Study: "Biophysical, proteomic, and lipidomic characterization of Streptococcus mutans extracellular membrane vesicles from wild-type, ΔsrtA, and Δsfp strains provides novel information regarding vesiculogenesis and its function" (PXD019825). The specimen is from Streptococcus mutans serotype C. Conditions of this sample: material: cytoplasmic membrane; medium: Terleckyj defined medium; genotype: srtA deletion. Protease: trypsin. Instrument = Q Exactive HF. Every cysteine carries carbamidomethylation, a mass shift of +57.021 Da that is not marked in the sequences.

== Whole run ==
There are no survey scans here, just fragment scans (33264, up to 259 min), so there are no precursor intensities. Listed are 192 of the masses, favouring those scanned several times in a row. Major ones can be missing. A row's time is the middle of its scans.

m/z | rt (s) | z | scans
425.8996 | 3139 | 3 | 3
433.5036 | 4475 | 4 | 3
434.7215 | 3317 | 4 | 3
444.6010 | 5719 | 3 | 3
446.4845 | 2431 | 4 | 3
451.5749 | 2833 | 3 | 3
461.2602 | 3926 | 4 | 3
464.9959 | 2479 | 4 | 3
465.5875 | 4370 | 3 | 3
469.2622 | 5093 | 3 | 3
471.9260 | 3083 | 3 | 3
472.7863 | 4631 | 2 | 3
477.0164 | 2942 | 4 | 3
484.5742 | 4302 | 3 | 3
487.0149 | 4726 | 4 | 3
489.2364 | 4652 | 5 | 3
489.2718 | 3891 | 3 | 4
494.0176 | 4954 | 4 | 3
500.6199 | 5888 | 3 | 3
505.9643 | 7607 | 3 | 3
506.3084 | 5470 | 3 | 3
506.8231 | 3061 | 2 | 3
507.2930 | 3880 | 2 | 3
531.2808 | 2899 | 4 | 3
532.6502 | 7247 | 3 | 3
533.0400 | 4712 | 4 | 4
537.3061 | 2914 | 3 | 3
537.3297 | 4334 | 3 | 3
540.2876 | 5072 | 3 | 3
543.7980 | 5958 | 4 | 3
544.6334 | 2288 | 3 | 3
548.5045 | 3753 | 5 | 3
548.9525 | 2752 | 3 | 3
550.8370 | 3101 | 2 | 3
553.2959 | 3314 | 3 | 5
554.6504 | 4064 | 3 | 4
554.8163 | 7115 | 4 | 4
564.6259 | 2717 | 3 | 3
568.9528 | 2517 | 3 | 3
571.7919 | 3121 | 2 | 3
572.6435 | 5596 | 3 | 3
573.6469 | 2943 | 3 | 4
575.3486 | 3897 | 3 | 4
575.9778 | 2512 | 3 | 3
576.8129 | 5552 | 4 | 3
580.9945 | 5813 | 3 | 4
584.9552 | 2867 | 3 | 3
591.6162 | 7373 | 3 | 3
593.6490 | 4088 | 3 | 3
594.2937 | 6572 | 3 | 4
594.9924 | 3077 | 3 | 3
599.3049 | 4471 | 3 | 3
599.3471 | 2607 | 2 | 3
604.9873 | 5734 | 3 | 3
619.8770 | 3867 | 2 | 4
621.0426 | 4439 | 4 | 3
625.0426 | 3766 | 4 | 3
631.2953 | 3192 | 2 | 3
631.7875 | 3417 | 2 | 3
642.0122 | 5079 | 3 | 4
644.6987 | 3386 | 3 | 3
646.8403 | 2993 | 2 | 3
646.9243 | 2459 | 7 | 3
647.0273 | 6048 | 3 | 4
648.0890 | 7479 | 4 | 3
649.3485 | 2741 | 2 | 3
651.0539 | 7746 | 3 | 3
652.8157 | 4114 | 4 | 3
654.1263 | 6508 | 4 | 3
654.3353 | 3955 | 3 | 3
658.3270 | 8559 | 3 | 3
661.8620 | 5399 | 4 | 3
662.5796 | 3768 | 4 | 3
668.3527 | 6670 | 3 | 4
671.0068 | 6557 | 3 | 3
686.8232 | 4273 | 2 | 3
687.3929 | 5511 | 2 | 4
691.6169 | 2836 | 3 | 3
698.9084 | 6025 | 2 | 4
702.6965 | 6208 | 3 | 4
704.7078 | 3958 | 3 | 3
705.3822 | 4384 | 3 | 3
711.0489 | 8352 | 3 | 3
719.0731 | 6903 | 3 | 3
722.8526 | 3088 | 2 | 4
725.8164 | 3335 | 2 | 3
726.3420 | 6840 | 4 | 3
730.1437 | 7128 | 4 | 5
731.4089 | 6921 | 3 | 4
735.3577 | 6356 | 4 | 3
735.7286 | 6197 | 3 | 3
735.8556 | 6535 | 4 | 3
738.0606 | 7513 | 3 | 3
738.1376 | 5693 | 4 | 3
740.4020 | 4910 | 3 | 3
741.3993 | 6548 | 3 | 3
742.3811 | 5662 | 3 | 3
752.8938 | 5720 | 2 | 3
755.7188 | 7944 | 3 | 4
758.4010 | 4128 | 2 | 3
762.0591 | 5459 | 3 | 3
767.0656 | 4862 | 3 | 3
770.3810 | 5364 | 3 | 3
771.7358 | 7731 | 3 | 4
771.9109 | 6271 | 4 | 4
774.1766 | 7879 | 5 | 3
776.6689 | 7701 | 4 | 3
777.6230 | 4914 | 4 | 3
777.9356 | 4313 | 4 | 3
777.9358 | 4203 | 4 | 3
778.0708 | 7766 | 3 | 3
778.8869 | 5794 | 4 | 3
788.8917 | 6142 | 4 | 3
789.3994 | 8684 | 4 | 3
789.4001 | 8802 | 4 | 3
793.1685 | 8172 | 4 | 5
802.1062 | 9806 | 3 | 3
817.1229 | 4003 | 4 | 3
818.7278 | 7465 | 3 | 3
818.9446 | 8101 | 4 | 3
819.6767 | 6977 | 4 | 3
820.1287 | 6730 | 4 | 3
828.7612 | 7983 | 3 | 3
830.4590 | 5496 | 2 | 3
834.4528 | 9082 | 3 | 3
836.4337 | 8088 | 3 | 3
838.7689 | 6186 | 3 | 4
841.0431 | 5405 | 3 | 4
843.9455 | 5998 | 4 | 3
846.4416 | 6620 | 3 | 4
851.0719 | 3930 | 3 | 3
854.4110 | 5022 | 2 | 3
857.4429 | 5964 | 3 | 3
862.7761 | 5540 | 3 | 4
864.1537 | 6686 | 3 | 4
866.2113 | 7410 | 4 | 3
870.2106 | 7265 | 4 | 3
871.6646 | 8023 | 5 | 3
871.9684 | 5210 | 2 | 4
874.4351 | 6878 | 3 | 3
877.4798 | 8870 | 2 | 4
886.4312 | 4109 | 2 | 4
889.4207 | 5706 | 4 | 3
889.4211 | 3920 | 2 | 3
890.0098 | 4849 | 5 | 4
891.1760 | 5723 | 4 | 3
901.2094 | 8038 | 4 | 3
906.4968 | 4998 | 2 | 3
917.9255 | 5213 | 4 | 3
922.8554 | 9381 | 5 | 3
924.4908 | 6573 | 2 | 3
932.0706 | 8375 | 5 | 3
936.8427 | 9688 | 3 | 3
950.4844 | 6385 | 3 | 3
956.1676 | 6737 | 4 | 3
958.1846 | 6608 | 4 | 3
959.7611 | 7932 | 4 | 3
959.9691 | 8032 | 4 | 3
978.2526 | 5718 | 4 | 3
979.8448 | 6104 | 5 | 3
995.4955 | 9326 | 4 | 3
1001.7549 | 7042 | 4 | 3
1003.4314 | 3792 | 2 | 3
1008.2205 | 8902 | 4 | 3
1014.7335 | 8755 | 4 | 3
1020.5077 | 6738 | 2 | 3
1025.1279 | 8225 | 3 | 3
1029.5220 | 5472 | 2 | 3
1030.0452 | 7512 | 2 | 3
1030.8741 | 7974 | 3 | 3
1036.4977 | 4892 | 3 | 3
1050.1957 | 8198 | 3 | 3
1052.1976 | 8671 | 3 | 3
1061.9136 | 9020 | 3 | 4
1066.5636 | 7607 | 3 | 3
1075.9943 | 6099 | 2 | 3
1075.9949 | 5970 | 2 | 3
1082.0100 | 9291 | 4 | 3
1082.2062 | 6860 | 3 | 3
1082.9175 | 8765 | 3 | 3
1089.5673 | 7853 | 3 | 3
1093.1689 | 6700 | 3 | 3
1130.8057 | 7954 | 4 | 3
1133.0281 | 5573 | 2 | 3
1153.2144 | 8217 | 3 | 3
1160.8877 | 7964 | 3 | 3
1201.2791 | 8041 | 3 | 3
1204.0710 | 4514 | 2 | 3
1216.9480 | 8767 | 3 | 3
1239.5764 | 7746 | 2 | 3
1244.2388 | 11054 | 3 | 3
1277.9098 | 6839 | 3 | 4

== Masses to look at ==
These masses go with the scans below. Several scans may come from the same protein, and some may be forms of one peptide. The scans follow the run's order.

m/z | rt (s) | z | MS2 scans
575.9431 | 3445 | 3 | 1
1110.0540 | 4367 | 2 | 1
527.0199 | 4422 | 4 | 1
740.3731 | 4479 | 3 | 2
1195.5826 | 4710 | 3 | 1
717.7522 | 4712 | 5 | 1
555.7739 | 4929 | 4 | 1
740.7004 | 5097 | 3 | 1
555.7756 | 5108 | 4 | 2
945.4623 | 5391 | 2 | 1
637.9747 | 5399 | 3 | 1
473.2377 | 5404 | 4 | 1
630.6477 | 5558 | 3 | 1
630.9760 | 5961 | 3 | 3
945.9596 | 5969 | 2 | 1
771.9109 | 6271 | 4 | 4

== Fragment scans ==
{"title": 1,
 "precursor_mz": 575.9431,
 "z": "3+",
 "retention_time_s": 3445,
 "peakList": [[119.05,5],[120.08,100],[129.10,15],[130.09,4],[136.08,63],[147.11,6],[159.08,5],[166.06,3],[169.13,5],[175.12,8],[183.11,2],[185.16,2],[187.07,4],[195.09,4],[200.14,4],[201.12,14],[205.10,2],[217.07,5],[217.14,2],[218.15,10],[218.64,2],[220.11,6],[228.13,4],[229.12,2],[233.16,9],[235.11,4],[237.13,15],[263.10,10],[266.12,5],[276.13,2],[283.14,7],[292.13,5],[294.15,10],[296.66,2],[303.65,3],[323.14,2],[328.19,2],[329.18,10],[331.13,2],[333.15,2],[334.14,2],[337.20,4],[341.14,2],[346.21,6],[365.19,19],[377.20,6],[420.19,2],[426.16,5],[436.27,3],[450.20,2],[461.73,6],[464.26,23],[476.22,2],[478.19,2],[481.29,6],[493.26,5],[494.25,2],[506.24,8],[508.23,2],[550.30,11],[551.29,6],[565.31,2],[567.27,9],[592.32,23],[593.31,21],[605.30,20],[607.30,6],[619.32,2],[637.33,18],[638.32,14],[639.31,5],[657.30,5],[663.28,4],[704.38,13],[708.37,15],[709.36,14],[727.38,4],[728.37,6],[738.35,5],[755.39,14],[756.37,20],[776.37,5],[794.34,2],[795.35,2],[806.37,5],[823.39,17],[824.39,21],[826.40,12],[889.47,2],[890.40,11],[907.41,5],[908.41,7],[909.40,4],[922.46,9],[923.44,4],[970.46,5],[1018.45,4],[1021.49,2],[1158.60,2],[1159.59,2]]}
Assignment: VHGAVQ(+0.98)YFDASGFQAK
Probability: 0.70
Alternative assignments: VHGAVQYFDASGFQAK via the M+1 peak - 0.25
Protein: dextransucrase (IGS65_003205, A0AAX1K432)
Annotation, assuming the first:
- 120.08: immonium F
- 129.10: y1-H2O
- 130.09: y1-NH3
- 136.08: immonium Y
- 147.11: y1
- 159.08: int. AS
- 187.07: int. DA
- 195.09: int. HG
- 200.14: y2-H2O
- 201.12: y2-NH3
- 205.10: int. GF
- 218.15: y2
- 228.13: int. GAV
- 229.12: int. VQ(+0.98)
- 235.11: int. FD-CO
- 237.13: b2
- 263.10: int. FD
- 266.12: int. HGA
- 276.13: int. FQ
- 292.13: int. SGF
- 294.15: b3
- 329.18: y3-NH3
- 331.13: int. DASG
- 333.15: int. GFQ
- 334.14: int. FDA
- 337.20: a4
- 346.21: y3
- 365.19: b4
- 420.19: int. SGFQ
- 426.16: int. YFD
- 464.26: b5
- 550.30: y5
- 567.27: y10++
- 593.31: b6
- 619.32: y6-H2O
- 637.33: y6
- 708.37: y7
- 728.37: a7
- 738.35: b7-H2O
- 756.37: b7
- 806.37: y8-NH3
- 823.39: y8
- 970.46: y9
- 1018.45: b9

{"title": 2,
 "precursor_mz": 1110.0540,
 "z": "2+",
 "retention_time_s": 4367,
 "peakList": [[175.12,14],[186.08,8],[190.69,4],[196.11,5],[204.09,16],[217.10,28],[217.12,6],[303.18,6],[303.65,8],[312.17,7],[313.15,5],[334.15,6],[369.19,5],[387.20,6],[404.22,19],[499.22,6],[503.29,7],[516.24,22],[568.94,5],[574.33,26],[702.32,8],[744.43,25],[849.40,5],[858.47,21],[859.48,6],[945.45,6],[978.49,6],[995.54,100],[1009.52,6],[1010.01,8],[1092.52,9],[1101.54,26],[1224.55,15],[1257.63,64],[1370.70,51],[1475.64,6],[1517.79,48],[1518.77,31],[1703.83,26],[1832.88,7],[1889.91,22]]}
Assignment: NSKGEWFLFDHNGIAVTGAR
Probability: 0.99
Protein: dextransucrase (IGS65_003205, A0AAX1K432)
Annotation:
- 175.12: y1
- 303.18: y3
- 312.17: b3-H2O
- 313.15: b3-NH3
- 369.19: b4-H2O
- 387.20: b4
- 404.22: y4
- 499.22: b5-NH3
- 503.29: y5
- 516.24: b5
- 574.33: y6
- 702.32: b6
- 744.43: y8
- 849.40: b7
- 858.47: y9
- 945.45: y17++
- 995.54: y10
- 1009.52: y18++
- 1092.52: b9-NH3
- 1101.54: prec-NH3++
- 1224.55: b10
- 1257.63: y12
- 1370.70: y13
- 1517.79: y14
- 1832.88: y16
- 1889.91: y17

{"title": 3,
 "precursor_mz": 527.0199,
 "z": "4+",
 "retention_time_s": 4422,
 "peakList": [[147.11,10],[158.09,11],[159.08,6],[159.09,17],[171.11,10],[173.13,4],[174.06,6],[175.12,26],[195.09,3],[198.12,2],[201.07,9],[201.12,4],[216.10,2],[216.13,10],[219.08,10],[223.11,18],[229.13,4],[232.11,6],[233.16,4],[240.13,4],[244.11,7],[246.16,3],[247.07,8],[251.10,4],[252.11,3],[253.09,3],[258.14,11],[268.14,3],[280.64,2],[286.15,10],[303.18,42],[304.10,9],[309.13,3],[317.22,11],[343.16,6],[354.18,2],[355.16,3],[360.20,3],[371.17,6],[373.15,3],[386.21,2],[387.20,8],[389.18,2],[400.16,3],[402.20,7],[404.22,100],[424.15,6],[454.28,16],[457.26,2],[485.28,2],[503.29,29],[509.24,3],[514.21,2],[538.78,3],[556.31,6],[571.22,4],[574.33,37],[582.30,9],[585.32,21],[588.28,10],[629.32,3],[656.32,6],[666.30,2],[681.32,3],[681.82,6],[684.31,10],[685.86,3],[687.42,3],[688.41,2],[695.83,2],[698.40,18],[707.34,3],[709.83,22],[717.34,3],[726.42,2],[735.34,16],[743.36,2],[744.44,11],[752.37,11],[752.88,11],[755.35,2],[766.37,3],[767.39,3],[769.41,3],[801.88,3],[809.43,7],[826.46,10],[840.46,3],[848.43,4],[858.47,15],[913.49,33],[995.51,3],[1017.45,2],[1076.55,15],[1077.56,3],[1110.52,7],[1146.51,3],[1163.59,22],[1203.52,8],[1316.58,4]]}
Relative to scan 2, the neutral mass is about 114.04 Da lighter. The peaks in common include scan 2's y1, y3, y4, y5, y6, y8 and y9. Moved by the same mass: scan 2's b5 to 402.20 (b4 here), b6 to 588.28 (b5 here), b7 to 735.34 (b6 here), b10 to 1110.52 (b9 here).
Assignment: SKGEWFLFDHNGIAVTGAR
Probability: 0.99
Protein: dextransucrase (IGS65_003205, A0AAX1K432)
Annotation:
- 158.09: y1-NH3
- 159.08: int. TG
- 159.09: immonium W
- 171.11: int. GI
- 173.13: int. VT-CO
- 175.12: y1
- 198.12: b2-H2O
- 201.12: int. VT
- 216.13: b2
- 229.13: y2-NH3
- 240.13: int. VTG-H2O
- 246.16: y2
- 252.11: int. HN
- 253.09: int. DH
- 258.14: int. VTG
- 286.15: y3-NH3
- 303.18: y3
- 309.13: int. HNG
- 386.21: y4-H2O
- 387.20: y4-NH3
- 400.16: int. FDH
- 402.20: b4
- 404.22: y4
- 424.15: int. DHNG
- 485.28: y5-H2O
- 503.29: y5
- 556.31: y6-H2O
- 574.33: y6
- 588.28: b5
- 629.32: y12++
- 685.86: y13++
- 687.42: y7
- 709.83: b12++
- 717.34: b6-H2O
- 726.42: y8-H2O
- 735.34: b6
- 744.44: y8
- 766.37: b13++
- 801.88: b14++
- 840.46: y9-H2O
- 848.43: b7
- 858.47: y9
- 1110.52: b9

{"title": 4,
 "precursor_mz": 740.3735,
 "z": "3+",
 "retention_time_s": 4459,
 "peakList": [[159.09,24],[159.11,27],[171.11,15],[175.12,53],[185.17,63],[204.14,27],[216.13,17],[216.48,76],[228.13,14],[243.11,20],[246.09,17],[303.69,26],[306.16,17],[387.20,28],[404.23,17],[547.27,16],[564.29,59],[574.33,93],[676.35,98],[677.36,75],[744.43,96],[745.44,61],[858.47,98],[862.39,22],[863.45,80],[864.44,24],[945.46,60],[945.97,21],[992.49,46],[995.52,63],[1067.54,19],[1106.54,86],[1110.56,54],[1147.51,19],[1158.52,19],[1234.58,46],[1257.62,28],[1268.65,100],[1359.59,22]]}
Same neutral mass as scan 2, in a different charge state, but 2 min later. The peaks in common include scan 2's y1, y4, y6, y8, y9, y10, y12 and y17++.
Assignment: NSKGEWFLFDHNGIAVTGAR
Probability: 0.90
Protein: dextransucrase (IGS65_003205, A0AAX1K432)
Annotation:
- 159.09: immonium W
- 175.12: y1
- 387.20: b4
- 404.23: y4
- 547.27: y11-NH3++
- 574.33: y6
- 744.43: y8
- 858.47: y9
- 945.46: y17++
- 995.52: y10
- 1110.56: y11
- 1257.62: y12

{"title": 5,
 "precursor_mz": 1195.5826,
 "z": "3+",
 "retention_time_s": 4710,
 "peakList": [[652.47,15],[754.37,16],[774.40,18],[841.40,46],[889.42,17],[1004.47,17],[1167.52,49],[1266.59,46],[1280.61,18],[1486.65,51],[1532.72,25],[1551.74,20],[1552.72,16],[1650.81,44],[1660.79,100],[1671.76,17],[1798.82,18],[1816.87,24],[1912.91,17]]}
Assignment: SLVNPNHGTSSSVTGLVFDGKGYVYYSTSGYQAK via the M+1 peak
Probability: 0.60
Protein: dextransucrase (IGS65_003205, A0AAX1K432), if the peptide is right
Annotation:
- 754.37: y7
- 841.40: y8
- 1004.47: y9
- 1167.52: y10
- 1266.59: y11
- 1280.61: b13
- 1486.65: y13
- 1551.74: b16
- 1650.81: b17
- 1671.76: y15
- 1912.91: b19

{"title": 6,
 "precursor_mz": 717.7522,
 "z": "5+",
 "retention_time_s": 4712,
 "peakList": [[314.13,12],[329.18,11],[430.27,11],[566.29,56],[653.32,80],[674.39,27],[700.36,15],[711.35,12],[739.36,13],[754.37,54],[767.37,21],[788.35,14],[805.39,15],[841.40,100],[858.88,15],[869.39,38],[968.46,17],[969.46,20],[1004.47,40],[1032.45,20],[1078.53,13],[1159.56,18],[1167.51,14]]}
Assignment: SLVNPNHGTSSSVTGLVFDGKGYVYYSTSGYQAK via the M+1 peak
Probability: 0.50
Protein: dextransucrase (IGS65_003205, A0AAX1K432), if the peptide is right
Annotation:
- 329.18: y3-NH3
- 566.29: y5
- 653.32: y6
- 754.37: y7
- 841.40: y8
- 1004.47: y9
- 1159.56: b23++

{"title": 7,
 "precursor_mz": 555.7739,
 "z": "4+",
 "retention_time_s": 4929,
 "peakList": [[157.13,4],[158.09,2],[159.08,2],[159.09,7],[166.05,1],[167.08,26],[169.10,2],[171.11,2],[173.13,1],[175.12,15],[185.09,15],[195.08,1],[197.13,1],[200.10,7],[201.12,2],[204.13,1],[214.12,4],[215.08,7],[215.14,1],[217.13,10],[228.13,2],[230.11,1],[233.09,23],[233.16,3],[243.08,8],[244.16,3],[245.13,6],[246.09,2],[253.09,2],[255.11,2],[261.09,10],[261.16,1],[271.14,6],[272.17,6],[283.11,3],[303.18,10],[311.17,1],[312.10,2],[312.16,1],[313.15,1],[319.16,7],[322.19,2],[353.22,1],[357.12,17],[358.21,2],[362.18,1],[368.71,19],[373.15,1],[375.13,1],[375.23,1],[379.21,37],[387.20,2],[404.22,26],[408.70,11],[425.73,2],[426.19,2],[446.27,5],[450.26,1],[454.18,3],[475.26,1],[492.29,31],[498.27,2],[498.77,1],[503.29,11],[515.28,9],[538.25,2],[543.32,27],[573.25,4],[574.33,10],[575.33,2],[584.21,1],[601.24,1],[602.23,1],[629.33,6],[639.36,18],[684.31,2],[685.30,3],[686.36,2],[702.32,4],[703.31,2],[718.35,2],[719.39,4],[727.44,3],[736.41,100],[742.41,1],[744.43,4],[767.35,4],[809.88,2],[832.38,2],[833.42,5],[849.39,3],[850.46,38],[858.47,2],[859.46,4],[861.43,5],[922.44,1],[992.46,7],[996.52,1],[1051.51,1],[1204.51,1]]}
Against scan 4, this peptide measures about 0.97 Da heavier. Recurring here: scan 4's b4, y1, y4, y6 and y8.
Assignment: NSKGEWFLFDHN(+0.98)GIAVTGAR
Probability: 0.90
Protein: dextransucrase (IGS65_003205, A0AAX1K432)
Annotation:
- 158.09: y1-NH3
- 159.09: immonium W
- 175.12: y1
- 303.18: y3
- 313.15: b3-NH3
- 387.20: b4
- 404.22: y4
- 498.77: y10++
- 503.29: y5
- 574.33: y6
- 684.31: b6-H2O
- 685.30: b6-NH3
- 686.36: y13++
- 702.32: b6
- 744.43: y8
- 767.35: b13++
- 849.39: b7
- 859.46: y9
- 996.52: y10

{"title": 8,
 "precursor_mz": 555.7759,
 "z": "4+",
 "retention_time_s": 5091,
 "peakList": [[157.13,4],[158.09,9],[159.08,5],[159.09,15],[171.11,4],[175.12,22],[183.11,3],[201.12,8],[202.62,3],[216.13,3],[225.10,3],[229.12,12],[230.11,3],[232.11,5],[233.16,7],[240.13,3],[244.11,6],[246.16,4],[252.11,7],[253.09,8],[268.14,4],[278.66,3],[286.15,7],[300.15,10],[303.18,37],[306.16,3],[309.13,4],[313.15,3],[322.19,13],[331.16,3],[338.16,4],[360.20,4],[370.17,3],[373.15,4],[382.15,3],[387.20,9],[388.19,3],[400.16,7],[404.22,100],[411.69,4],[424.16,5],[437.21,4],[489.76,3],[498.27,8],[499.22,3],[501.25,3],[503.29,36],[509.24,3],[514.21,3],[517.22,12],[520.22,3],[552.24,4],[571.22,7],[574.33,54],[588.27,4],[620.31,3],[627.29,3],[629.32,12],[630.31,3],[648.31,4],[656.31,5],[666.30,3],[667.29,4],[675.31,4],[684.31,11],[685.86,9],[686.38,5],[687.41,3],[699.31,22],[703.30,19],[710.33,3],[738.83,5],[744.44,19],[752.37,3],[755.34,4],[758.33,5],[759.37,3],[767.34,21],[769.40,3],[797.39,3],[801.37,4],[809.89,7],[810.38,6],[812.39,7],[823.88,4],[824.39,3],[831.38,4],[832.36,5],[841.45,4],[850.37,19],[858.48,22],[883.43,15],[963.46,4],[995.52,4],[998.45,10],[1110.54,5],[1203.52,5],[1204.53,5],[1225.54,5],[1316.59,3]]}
The same precursor as scan 7, but 3 min later. A modification may sit on another residue here, which would move the fragments between the two sites. Recurring here: scan 7's b13++, y1, y3, y4, y5, y6 and y8.
Assignment: N(+0.98)SKGEWFLFDHNGIAVTGAR
Probability: 0.99
Protein: dextransucrase (IGS65_003205, A0AAX1K432)
Annotation:
- 158.09: y1-NH3
- 159.08: int. TG
- 159.09: immonium W
- 171.11: int. GI
- 175.12: y1
- 183.11: int. VT-H2O
- 201.12: int. VT
- 202.62: y4++
- 216.13: int. SK
- 225.10: int. DH-CO
- 230.11: int. TGA
- 246.16: y2
- 252.11: int. HN
- 253.09: int. DH
- 278.66: y6-H2O++
- 286.15: y3-NH3
- 303.18: y3
- 309.13: int. HNG
- 313.15: b3-H2O
- 331.16: b3
- 370.17: b4-H2O
- 373.15: int. GEW
- 387.20: y4-NH3
- 400.16: int. FDH
- 404.22: y4
- 424.16: int. DHNG
- 489.76: y10-NH3++
- 498.27: y10++
- 499.22: b5-H2O
- 501.25: int. KGEW
- 503.29: y5
- 517.22: b5
- 520.22: int. GEWF
- 574.33: y6
- 620.31: y12-H2O++
- 629.32: y12++
- 675.31: a6
- 685.86: y13++
- 687.41: y7
- 703.30: b6
- 738.83: b12++
- 744.44: y8
- 758.33: b13-H2O++
- 767.34: b13++
- 823.88: b14++
- 832.36: b7-H2O
- 841.45: y9-NH3
- 850.37: b7
- 858.48: y9
- 963.46: b8
- 1110.54: prec++
- 1225.54: b10

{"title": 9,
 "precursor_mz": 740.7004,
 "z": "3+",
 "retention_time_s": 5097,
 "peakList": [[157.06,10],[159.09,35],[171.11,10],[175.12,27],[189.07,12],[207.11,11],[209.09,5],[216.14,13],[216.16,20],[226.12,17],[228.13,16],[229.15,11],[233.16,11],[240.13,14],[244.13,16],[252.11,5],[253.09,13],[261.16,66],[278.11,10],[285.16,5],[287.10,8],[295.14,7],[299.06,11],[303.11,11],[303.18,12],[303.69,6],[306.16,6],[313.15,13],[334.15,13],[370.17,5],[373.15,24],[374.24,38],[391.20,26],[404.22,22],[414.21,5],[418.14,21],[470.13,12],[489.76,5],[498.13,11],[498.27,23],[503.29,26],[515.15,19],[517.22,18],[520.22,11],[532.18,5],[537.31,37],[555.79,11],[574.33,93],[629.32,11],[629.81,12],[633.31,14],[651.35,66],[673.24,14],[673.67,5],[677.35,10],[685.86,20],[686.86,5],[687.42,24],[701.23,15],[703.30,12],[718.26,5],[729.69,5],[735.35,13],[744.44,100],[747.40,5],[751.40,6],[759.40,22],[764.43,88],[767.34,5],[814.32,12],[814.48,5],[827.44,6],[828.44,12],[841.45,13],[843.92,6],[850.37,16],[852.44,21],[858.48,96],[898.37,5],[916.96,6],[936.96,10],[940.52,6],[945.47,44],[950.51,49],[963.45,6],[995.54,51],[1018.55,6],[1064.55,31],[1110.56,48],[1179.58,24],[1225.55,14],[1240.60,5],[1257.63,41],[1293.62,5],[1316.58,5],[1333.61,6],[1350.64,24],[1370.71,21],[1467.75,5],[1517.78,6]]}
Same neutral mass as scan 8, at another charge and at about the same time. Recurring here: that scan's y5, y6, y7, y8, y9, y10++, y12++ and y13++.
Assignment: N(+0.98)SKGEWFLFDHNGIAVTGAR
Probability: 0.95
Protein: dextransucrase (IGS65_003205, A0AAX1K432)
Annotation:
- 159.09: immonium W
- 171.11: int. GI
- 175.12: y1
- 216.14: int. SK
- 252.11: int. HN
- 253.09: int. DH
- 285.16: int. NGI
- 303.18: y3
- 306.16: int. WF-CO
- 313.15: b3-H2O
- 334.15: int. WF
- 370.17: b4-H2O
- 373.15: int. GEW
- 404.22: y4
- 489.76: y10-NH3++
- 498.27: y10++
- 503.29: y5
- 517.22: b5
- 520.22: int. GEWF
- 555.79: y11++
- 574.33: y6
- 629.32: y12++
- 629.81: y12++ iso1
- 677.35: y13-NH3++
- 685.86: y13++
- 687.42: y7
- 703.30: b6
- 744.44: y8
- 759.40: y14++
- 767.34: b13++
- 841.45: y9-NH3
- 843.92: y15-NH3++
- 850.37: b7
- 852.44: y15++
- 858.48: y9
- 916.96: y16++
- 936.96: y17-NH3++
- 945.47: y17++
- 963.45: b8
- 995.54: y10
- 1110.56: y11
- 1225.55: b10
- 1240.60: y12-NH3
- 1257.63: y12
- 1370.71: y13
- 1517.78: y14

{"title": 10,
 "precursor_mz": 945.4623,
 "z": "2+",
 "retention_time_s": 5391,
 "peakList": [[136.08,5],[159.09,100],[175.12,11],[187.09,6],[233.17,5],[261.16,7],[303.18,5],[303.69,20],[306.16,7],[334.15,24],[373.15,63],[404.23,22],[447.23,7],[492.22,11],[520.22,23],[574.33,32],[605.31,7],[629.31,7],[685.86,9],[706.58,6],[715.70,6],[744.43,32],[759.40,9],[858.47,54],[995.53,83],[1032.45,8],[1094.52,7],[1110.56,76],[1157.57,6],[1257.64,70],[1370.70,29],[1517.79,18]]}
Compared with scan 3, this peptide measures about 215.14 Da lighter. Recurring here: scan 3's y1, y3, y4, y6, y8, y9, y12++ and y13++.
Assignment: GEWFLFDHNGIAVTGAR
Probability: 0.90
Protein: dextransucrase (IGS65_003205, A0AAX1K432)
Annotation:
- 159.09: immonium W
- 175.12: y1
- 261.16: int. FL
- 303.18: y3
- 306.16: int. WF-CO
- 334.15: int. WF
- 373.15: b3
- 404.23: y4
- 492.22: a4
- 520.22: b4
- 574.33: y6
- 629.31: y12++
- 685.86: y13++
- 744.43: y8
- 759.40: y14++
- 858.47: y9
- 995.53: y10
- 1032.45: b8
- 1110.56: y11
- 1257.64: y12
- 1370.70: y13
- 1517.79: y14

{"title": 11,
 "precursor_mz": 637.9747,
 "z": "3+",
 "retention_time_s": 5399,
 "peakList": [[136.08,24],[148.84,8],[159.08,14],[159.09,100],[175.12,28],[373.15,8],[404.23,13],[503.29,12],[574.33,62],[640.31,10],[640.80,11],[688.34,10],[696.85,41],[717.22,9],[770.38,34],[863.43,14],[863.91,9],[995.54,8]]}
Against scan 10, the neutral mass is about 21.99 Da heavier. Recurring here: that scan's b3, y1, y4, y6 and y10. Moved by the same mass, divided by the ion's charge: that scan's y12++ to 640.31, y13++ to 696.85, y14++ to 770.38.
Assignment: GEWFLFDHNGIAVTGAR and a sodium ion in place of a proton (+21.982 Da), position not fixed by the fragments
Probability: 0.90
Protein: dextransucrase (IGS65_003205, A0AAX1K432)
Annotation:
- 159.08: a2
- 159.09: immonium W
- 175.12: y1
- 373.15: b3
- 404.23: y4
- 503.29: y5
- 574.33: y6
- 640.31: y12++
- 688.34: y13-NH3++
- 696.85: y13++
- 770.38: y14++
- 863.43: y15++
- 995.54: y10

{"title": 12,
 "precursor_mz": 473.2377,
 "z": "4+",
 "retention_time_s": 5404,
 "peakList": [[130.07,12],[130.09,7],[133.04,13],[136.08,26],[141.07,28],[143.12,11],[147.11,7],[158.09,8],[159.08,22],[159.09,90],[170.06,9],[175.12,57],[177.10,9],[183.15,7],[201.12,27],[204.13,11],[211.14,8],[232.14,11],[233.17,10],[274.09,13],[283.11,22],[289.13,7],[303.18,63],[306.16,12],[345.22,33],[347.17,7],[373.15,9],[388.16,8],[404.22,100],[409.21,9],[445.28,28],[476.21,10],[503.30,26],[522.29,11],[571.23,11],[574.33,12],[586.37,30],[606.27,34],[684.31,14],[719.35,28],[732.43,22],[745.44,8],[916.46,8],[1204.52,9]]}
Same neutral mass as scan 10, at another charge and at about the same time. Shared peaks include scan 10's b3, y1, y3, y4 and y6.
Assignment: GEWFLFDHNGIAVTGAR
Probability: 0.90
Protein: dextransucrase (IGS65_003205, A0AAX1K432)
Annotation:
- 158.09: y1-NH3
- 159.08: a2
- 159.09: immonium W
- 175.12: y1
- 201.12: int. VT
- 303.18: y3
- 373.15: b3
- 404.22: y4
- 503.30: y5
- 574.33: y6
Apparently also in the isolation window: SHYFALLLQGLR (3+), giving y3 345.22, b3 388.16, y5 586.37, b5 606.27, b6 719.35

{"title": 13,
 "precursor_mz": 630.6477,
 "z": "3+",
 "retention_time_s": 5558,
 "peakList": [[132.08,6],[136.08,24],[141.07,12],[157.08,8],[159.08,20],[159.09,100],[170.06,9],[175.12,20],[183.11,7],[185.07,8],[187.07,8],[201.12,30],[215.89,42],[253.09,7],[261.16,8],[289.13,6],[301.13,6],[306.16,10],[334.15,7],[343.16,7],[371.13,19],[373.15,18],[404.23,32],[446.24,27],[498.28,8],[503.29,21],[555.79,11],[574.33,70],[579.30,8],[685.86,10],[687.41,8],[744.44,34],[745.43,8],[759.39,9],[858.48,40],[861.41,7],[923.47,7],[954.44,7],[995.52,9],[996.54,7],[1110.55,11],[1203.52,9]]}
The same neutral mass as scan 12, at another charge, but 3 min later. Shared peaks include that scan's b3, y1, y4, y5 and y6.
Assignment: GEWFLFDHNGIAVTGAR
Probability: 0.99
Protein: dextransucrase (IGS65_003205, A0AAX1K432)
Annotation:
- 159.08: a2
- 159.09: immonium W
- 175.12: y1
- 183.11: int. VT-H2O
- 187.07: b2
- 201.12: int. VT
- 253.09: int. DH
- 261.16: int. FL
- 306.16: int. WF-CO
- 334.15: int. WF
- 373.15: b3
- 404.23: y4
- 498.28: y10++
- 503.29: y5
- 555.79: y11++
- 574.33: y6
- 685.86: y13++
- 687.41: y7
- 744.44: y8
- 759.39: y14++
- 858.48: y9
- 995.52: y10
- 1110.55: y11
- 1203.52: b10

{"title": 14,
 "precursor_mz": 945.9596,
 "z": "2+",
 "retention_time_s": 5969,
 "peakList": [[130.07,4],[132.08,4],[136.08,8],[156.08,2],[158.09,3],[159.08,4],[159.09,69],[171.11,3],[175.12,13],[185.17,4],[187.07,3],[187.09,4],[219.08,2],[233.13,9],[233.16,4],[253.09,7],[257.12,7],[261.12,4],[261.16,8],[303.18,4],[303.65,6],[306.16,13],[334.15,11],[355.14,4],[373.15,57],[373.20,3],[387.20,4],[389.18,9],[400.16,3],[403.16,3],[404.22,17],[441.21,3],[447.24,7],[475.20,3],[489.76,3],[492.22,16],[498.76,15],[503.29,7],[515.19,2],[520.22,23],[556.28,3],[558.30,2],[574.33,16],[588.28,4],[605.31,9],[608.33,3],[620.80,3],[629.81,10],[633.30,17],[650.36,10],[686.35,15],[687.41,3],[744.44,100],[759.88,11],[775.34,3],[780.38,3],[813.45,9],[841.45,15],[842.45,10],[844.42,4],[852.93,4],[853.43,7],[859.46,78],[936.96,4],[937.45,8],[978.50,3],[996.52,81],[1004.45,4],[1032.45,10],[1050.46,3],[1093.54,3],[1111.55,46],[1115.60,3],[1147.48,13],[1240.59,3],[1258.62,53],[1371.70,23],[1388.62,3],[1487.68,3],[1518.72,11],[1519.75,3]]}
Compared with scan 12, the neutral mass is about 0.98 Da heavier. The peaks in common include scan 12's b3, y1, y3, y4, y5 and y6.
Assignment: GEWFLFDHN(+0.98)GIAVTGAR
Probability: 0.99
Protein: dextransucrase (IGS65_003205, A0AAX1K432)
Annotation:
- 158.09: y1-NH3
- 159.08: a2
- 159.09: immonium W
- 171.11: int. GI
- 175.12: y1
- 187.07: b2
- 233.16: int. FL-CO
- 253.09: int. DH
- 261.16: int. FL
- 303.18: y3
- 306.16: int. WF-CO
- 334.15: int. WF
- 355.14: b3-H2O
- 373.15: b3
- 387.20: y4-NH3
- 400.16: int. FDH
- 404.22: y4
- 447.24: int. WFL
- 489.76: y10-H2O++
- 492.22: a4
- 498.76: y10++
- 503.29: y5
- 515.19: int. FDHN(+0.98)
- 520.22: b4
- 556.28: y11++
- 574.33: y6
- 605.31: a5
- 620.80: y12-H2O++
- 629.81: y12++
- 633.30: b5
- 686.35: y13++
- 687.41: y7
- 744.44: y8
- 759.88: y14++
- 780.38: b6
- 841.45: y9-H2O
- 842.45: y9-NH3
- 844.42: y15-NH3++
- 852.93: y15++
- 853.43: y15++ iso1
- 859.46: y9
- 936.96: prec-H2O++
- 937.45: prec-NH3++
- 978.50: y10-H2O
- 996.52: y10
- 1032.45: b8
- 1093.54: y11-H2O
- 1111.55: y11
- 1147.48: b9
- 1240.59: y12-H2O
- 1258.62: y12
- 1371.70: y13
- 1388.62: b12
- 1487.68: b13

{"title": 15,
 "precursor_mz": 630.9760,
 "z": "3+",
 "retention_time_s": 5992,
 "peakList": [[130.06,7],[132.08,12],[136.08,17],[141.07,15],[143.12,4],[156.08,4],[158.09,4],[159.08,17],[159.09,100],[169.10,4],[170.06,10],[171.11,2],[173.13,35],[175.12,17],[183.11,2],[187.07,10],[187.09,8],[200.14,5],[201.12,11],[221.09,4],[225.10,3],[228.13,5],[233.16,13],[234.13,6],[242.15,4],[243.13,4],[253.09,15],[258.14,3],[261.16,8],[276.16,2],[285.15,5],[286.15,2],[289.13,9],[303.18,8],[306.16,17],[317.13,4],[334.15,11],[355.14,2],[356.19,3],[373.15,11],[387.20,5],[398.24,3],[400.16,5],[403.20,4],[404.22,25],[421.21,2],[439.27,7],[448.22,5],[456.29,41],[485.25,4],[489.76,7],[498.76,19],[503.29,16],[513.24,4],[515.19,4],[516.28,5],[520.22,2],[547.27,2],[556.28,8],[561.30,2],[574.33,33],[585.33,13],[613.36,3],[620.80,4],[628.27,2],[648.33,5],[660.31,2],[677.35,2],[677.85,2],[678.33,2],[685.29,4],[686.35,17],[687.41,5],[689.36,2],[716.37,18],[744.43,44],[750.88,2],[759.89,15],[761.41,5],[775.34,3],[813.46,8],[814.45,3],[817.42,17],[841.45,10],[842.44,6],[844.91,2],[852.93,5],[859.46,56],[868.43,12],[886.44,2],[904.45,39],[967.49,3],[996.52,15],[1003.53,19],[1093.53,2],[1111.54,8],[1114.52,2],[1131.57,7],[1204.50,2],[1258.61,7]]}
Same neutral mass as scan 14, in a different charge state and at about the same time. The peaks in common include scan 14's y10, y10++, y11, y11++, y12, y13++, y14++ and y15++.
Assignment: GEWFLFDHN(+0.98)GIAVTGAR
Probability: 0.99
Protein: dextransucrase (IGS65_003205, A0AAX1K432)
Annotation:
- 143.12: int. GI-CO
- 158.09: y1-NH3
- 159.08: a2
- 159.09: immonium W
- 171.11: int. GI
- 173.13: int. VT-CO
- 175.12: y1
- 183.11: int. VT-H2O
- 187.07: b2
- 201.12: int. VT
- 225.10: int. DH-CO
- 233.16: int. FL-CO
- 242.15: int. GIA
- 253.09: int. DH
- 258.14: int. VTG
- 261.16: int. FL
- 286.15: y3-NH3
- 303.18: y3
- 306.16: int. WF-CO
- 334.15: int. WF
- 355.14: b3-H2O
- 373.15: b3
- 387.20: y4-NH3
- 400.16: int. FDH
- 404.22: y4
- 489.76: y10-H2O++
- 498.76: y10++
- 503.29: y5
- 513.24: int. LFDH
- 515.19: int. FDHN(+0.98)
- 520.22: b4
- 547.27: y11-H2O++
- 556.28: y11++
- 574.33: y6
- 620.80: y12-H2O++
- 677.35: y13-H2O++
- 677.85: y13-H2O++ iso1
- 686.35: y13++
- 687.41: y7
- 744.43: y8
- 750.88: y14-H2O++
- 759.89: y14++
- 841.45: y9-H2O
- 842.44: y9-NH3
- 852.93: y15++
- 859.46: y9
- 996.52: y10
- 1093.53: y11-H2O
- 1111.54: y11
- 1204.50: b10
- 1258.61: y12

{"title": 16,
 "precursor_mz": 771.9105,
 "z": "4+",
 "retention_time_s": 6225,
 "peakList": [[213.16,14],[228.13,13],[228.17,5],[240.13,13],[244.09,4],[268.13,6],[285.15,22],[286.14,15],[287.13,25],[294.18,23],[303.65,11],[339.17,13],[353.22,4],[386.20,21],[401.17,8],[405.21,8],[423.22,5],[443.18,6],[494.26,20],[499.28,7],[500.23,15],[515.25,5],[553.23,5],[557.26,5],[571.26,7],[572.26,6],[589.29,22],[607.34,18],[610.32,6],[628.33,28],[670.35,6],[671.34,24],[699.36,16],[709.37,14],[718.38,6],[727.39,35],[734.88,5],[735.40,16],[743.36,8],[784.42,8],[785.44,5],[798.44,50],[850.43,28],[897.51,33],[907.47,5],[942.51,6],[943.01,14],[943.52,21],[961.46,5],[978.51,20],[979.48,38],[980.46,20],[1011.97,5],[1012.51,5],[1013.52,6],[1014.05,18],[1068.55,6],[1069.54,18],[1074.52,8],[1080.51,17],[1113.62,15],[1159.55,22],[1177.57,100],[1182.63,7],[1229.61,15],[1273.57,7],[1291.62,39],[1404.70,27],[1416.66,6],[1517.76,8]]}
Assignment: no peptide assigned

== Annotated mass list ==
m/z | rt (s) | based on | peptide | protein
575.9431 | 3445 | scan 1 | VHGAVQ(+0.98)YFDASGFQAK (uncertain) | dextransucrase (A0AAX1K432)
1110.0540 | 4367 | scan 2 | NSKGEWFLFDHNGIAVTGAR | dextransucrase (A0AAX1K432)
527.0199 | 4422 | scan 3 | SKGEWFLFDHNGIAVTGAR | dextransucrase (A0AAX1K432)
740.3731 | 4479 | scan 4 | NSKGEWFLFDHNGIAVTGAR | dextransucrase (A0AAX1K432)
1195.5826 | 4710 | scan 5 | SLVNPNHGTSSSVTGLVFDGKGYVYYSTSGYQAK via the M+1 peak (uncertain) | dextransucrase (A0AAX1K432), if the peptide is right
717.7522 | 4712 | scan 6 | SLVNPNHGTSSSVTGLVFDGKGYVYYSTSGYQAK via the M+1 peak (uncertain) | dextransucrase (A0AAX1K432), if the peptide is right
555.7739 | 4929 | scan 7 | NSKGEWFLFDHN(+0.98)GIAVTGAR | dextransucrase (A0AAX1K432)
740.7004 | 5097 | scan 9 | N(+0.98)SKGEWFLFDHNGIAVTGAR | dextransucrase (A0AAX1K432)
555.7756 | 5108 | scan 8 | N(+0.98)SKGEWFLFDHNGIAVTGAR | dextransucrase (A0AAX1K432)
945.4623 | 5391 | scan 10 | GEWFLFDHNGIAVTGAR | dextransucrase (A0AAX1K432)
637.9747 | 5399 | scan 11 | GEWFLFDHNGIAVTGAR, carrying a sodium ion in place of a proton (+21.982 Da) at an undetermined site | dextransucrase (A0AAX1K432)
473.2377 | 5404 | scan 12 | GEWFLFDHNGIAVTGAR | dextransucrase (A0AAX1K432)
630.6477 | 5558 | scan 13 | GEWFLFDHNGIAVTGAR | dextransucrase (A0AAX1K432)
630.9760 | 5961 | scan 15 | GEWFLFDHN(+0.98)GIAVTGAR | dextransucrase (A0AAX1K432)
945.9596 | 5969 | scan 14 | GEWFLFDHN(+0.98)GIAVTGAR | dextransucrase (A0AAX1K432)
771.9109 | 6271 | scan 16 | unassigned | -

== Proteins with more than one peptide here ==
- Scans 1, 2, 3, 4, 7, 8, 9, 10, 11, 12, 13, 14 and 15: 4 peptides of dextransucrase (IGS65_003205, A0AAX1K432). These scans cover residues 1204-1219 and 1313-1332 of its 1455 residues. Scans 5 and 6 may belong here too.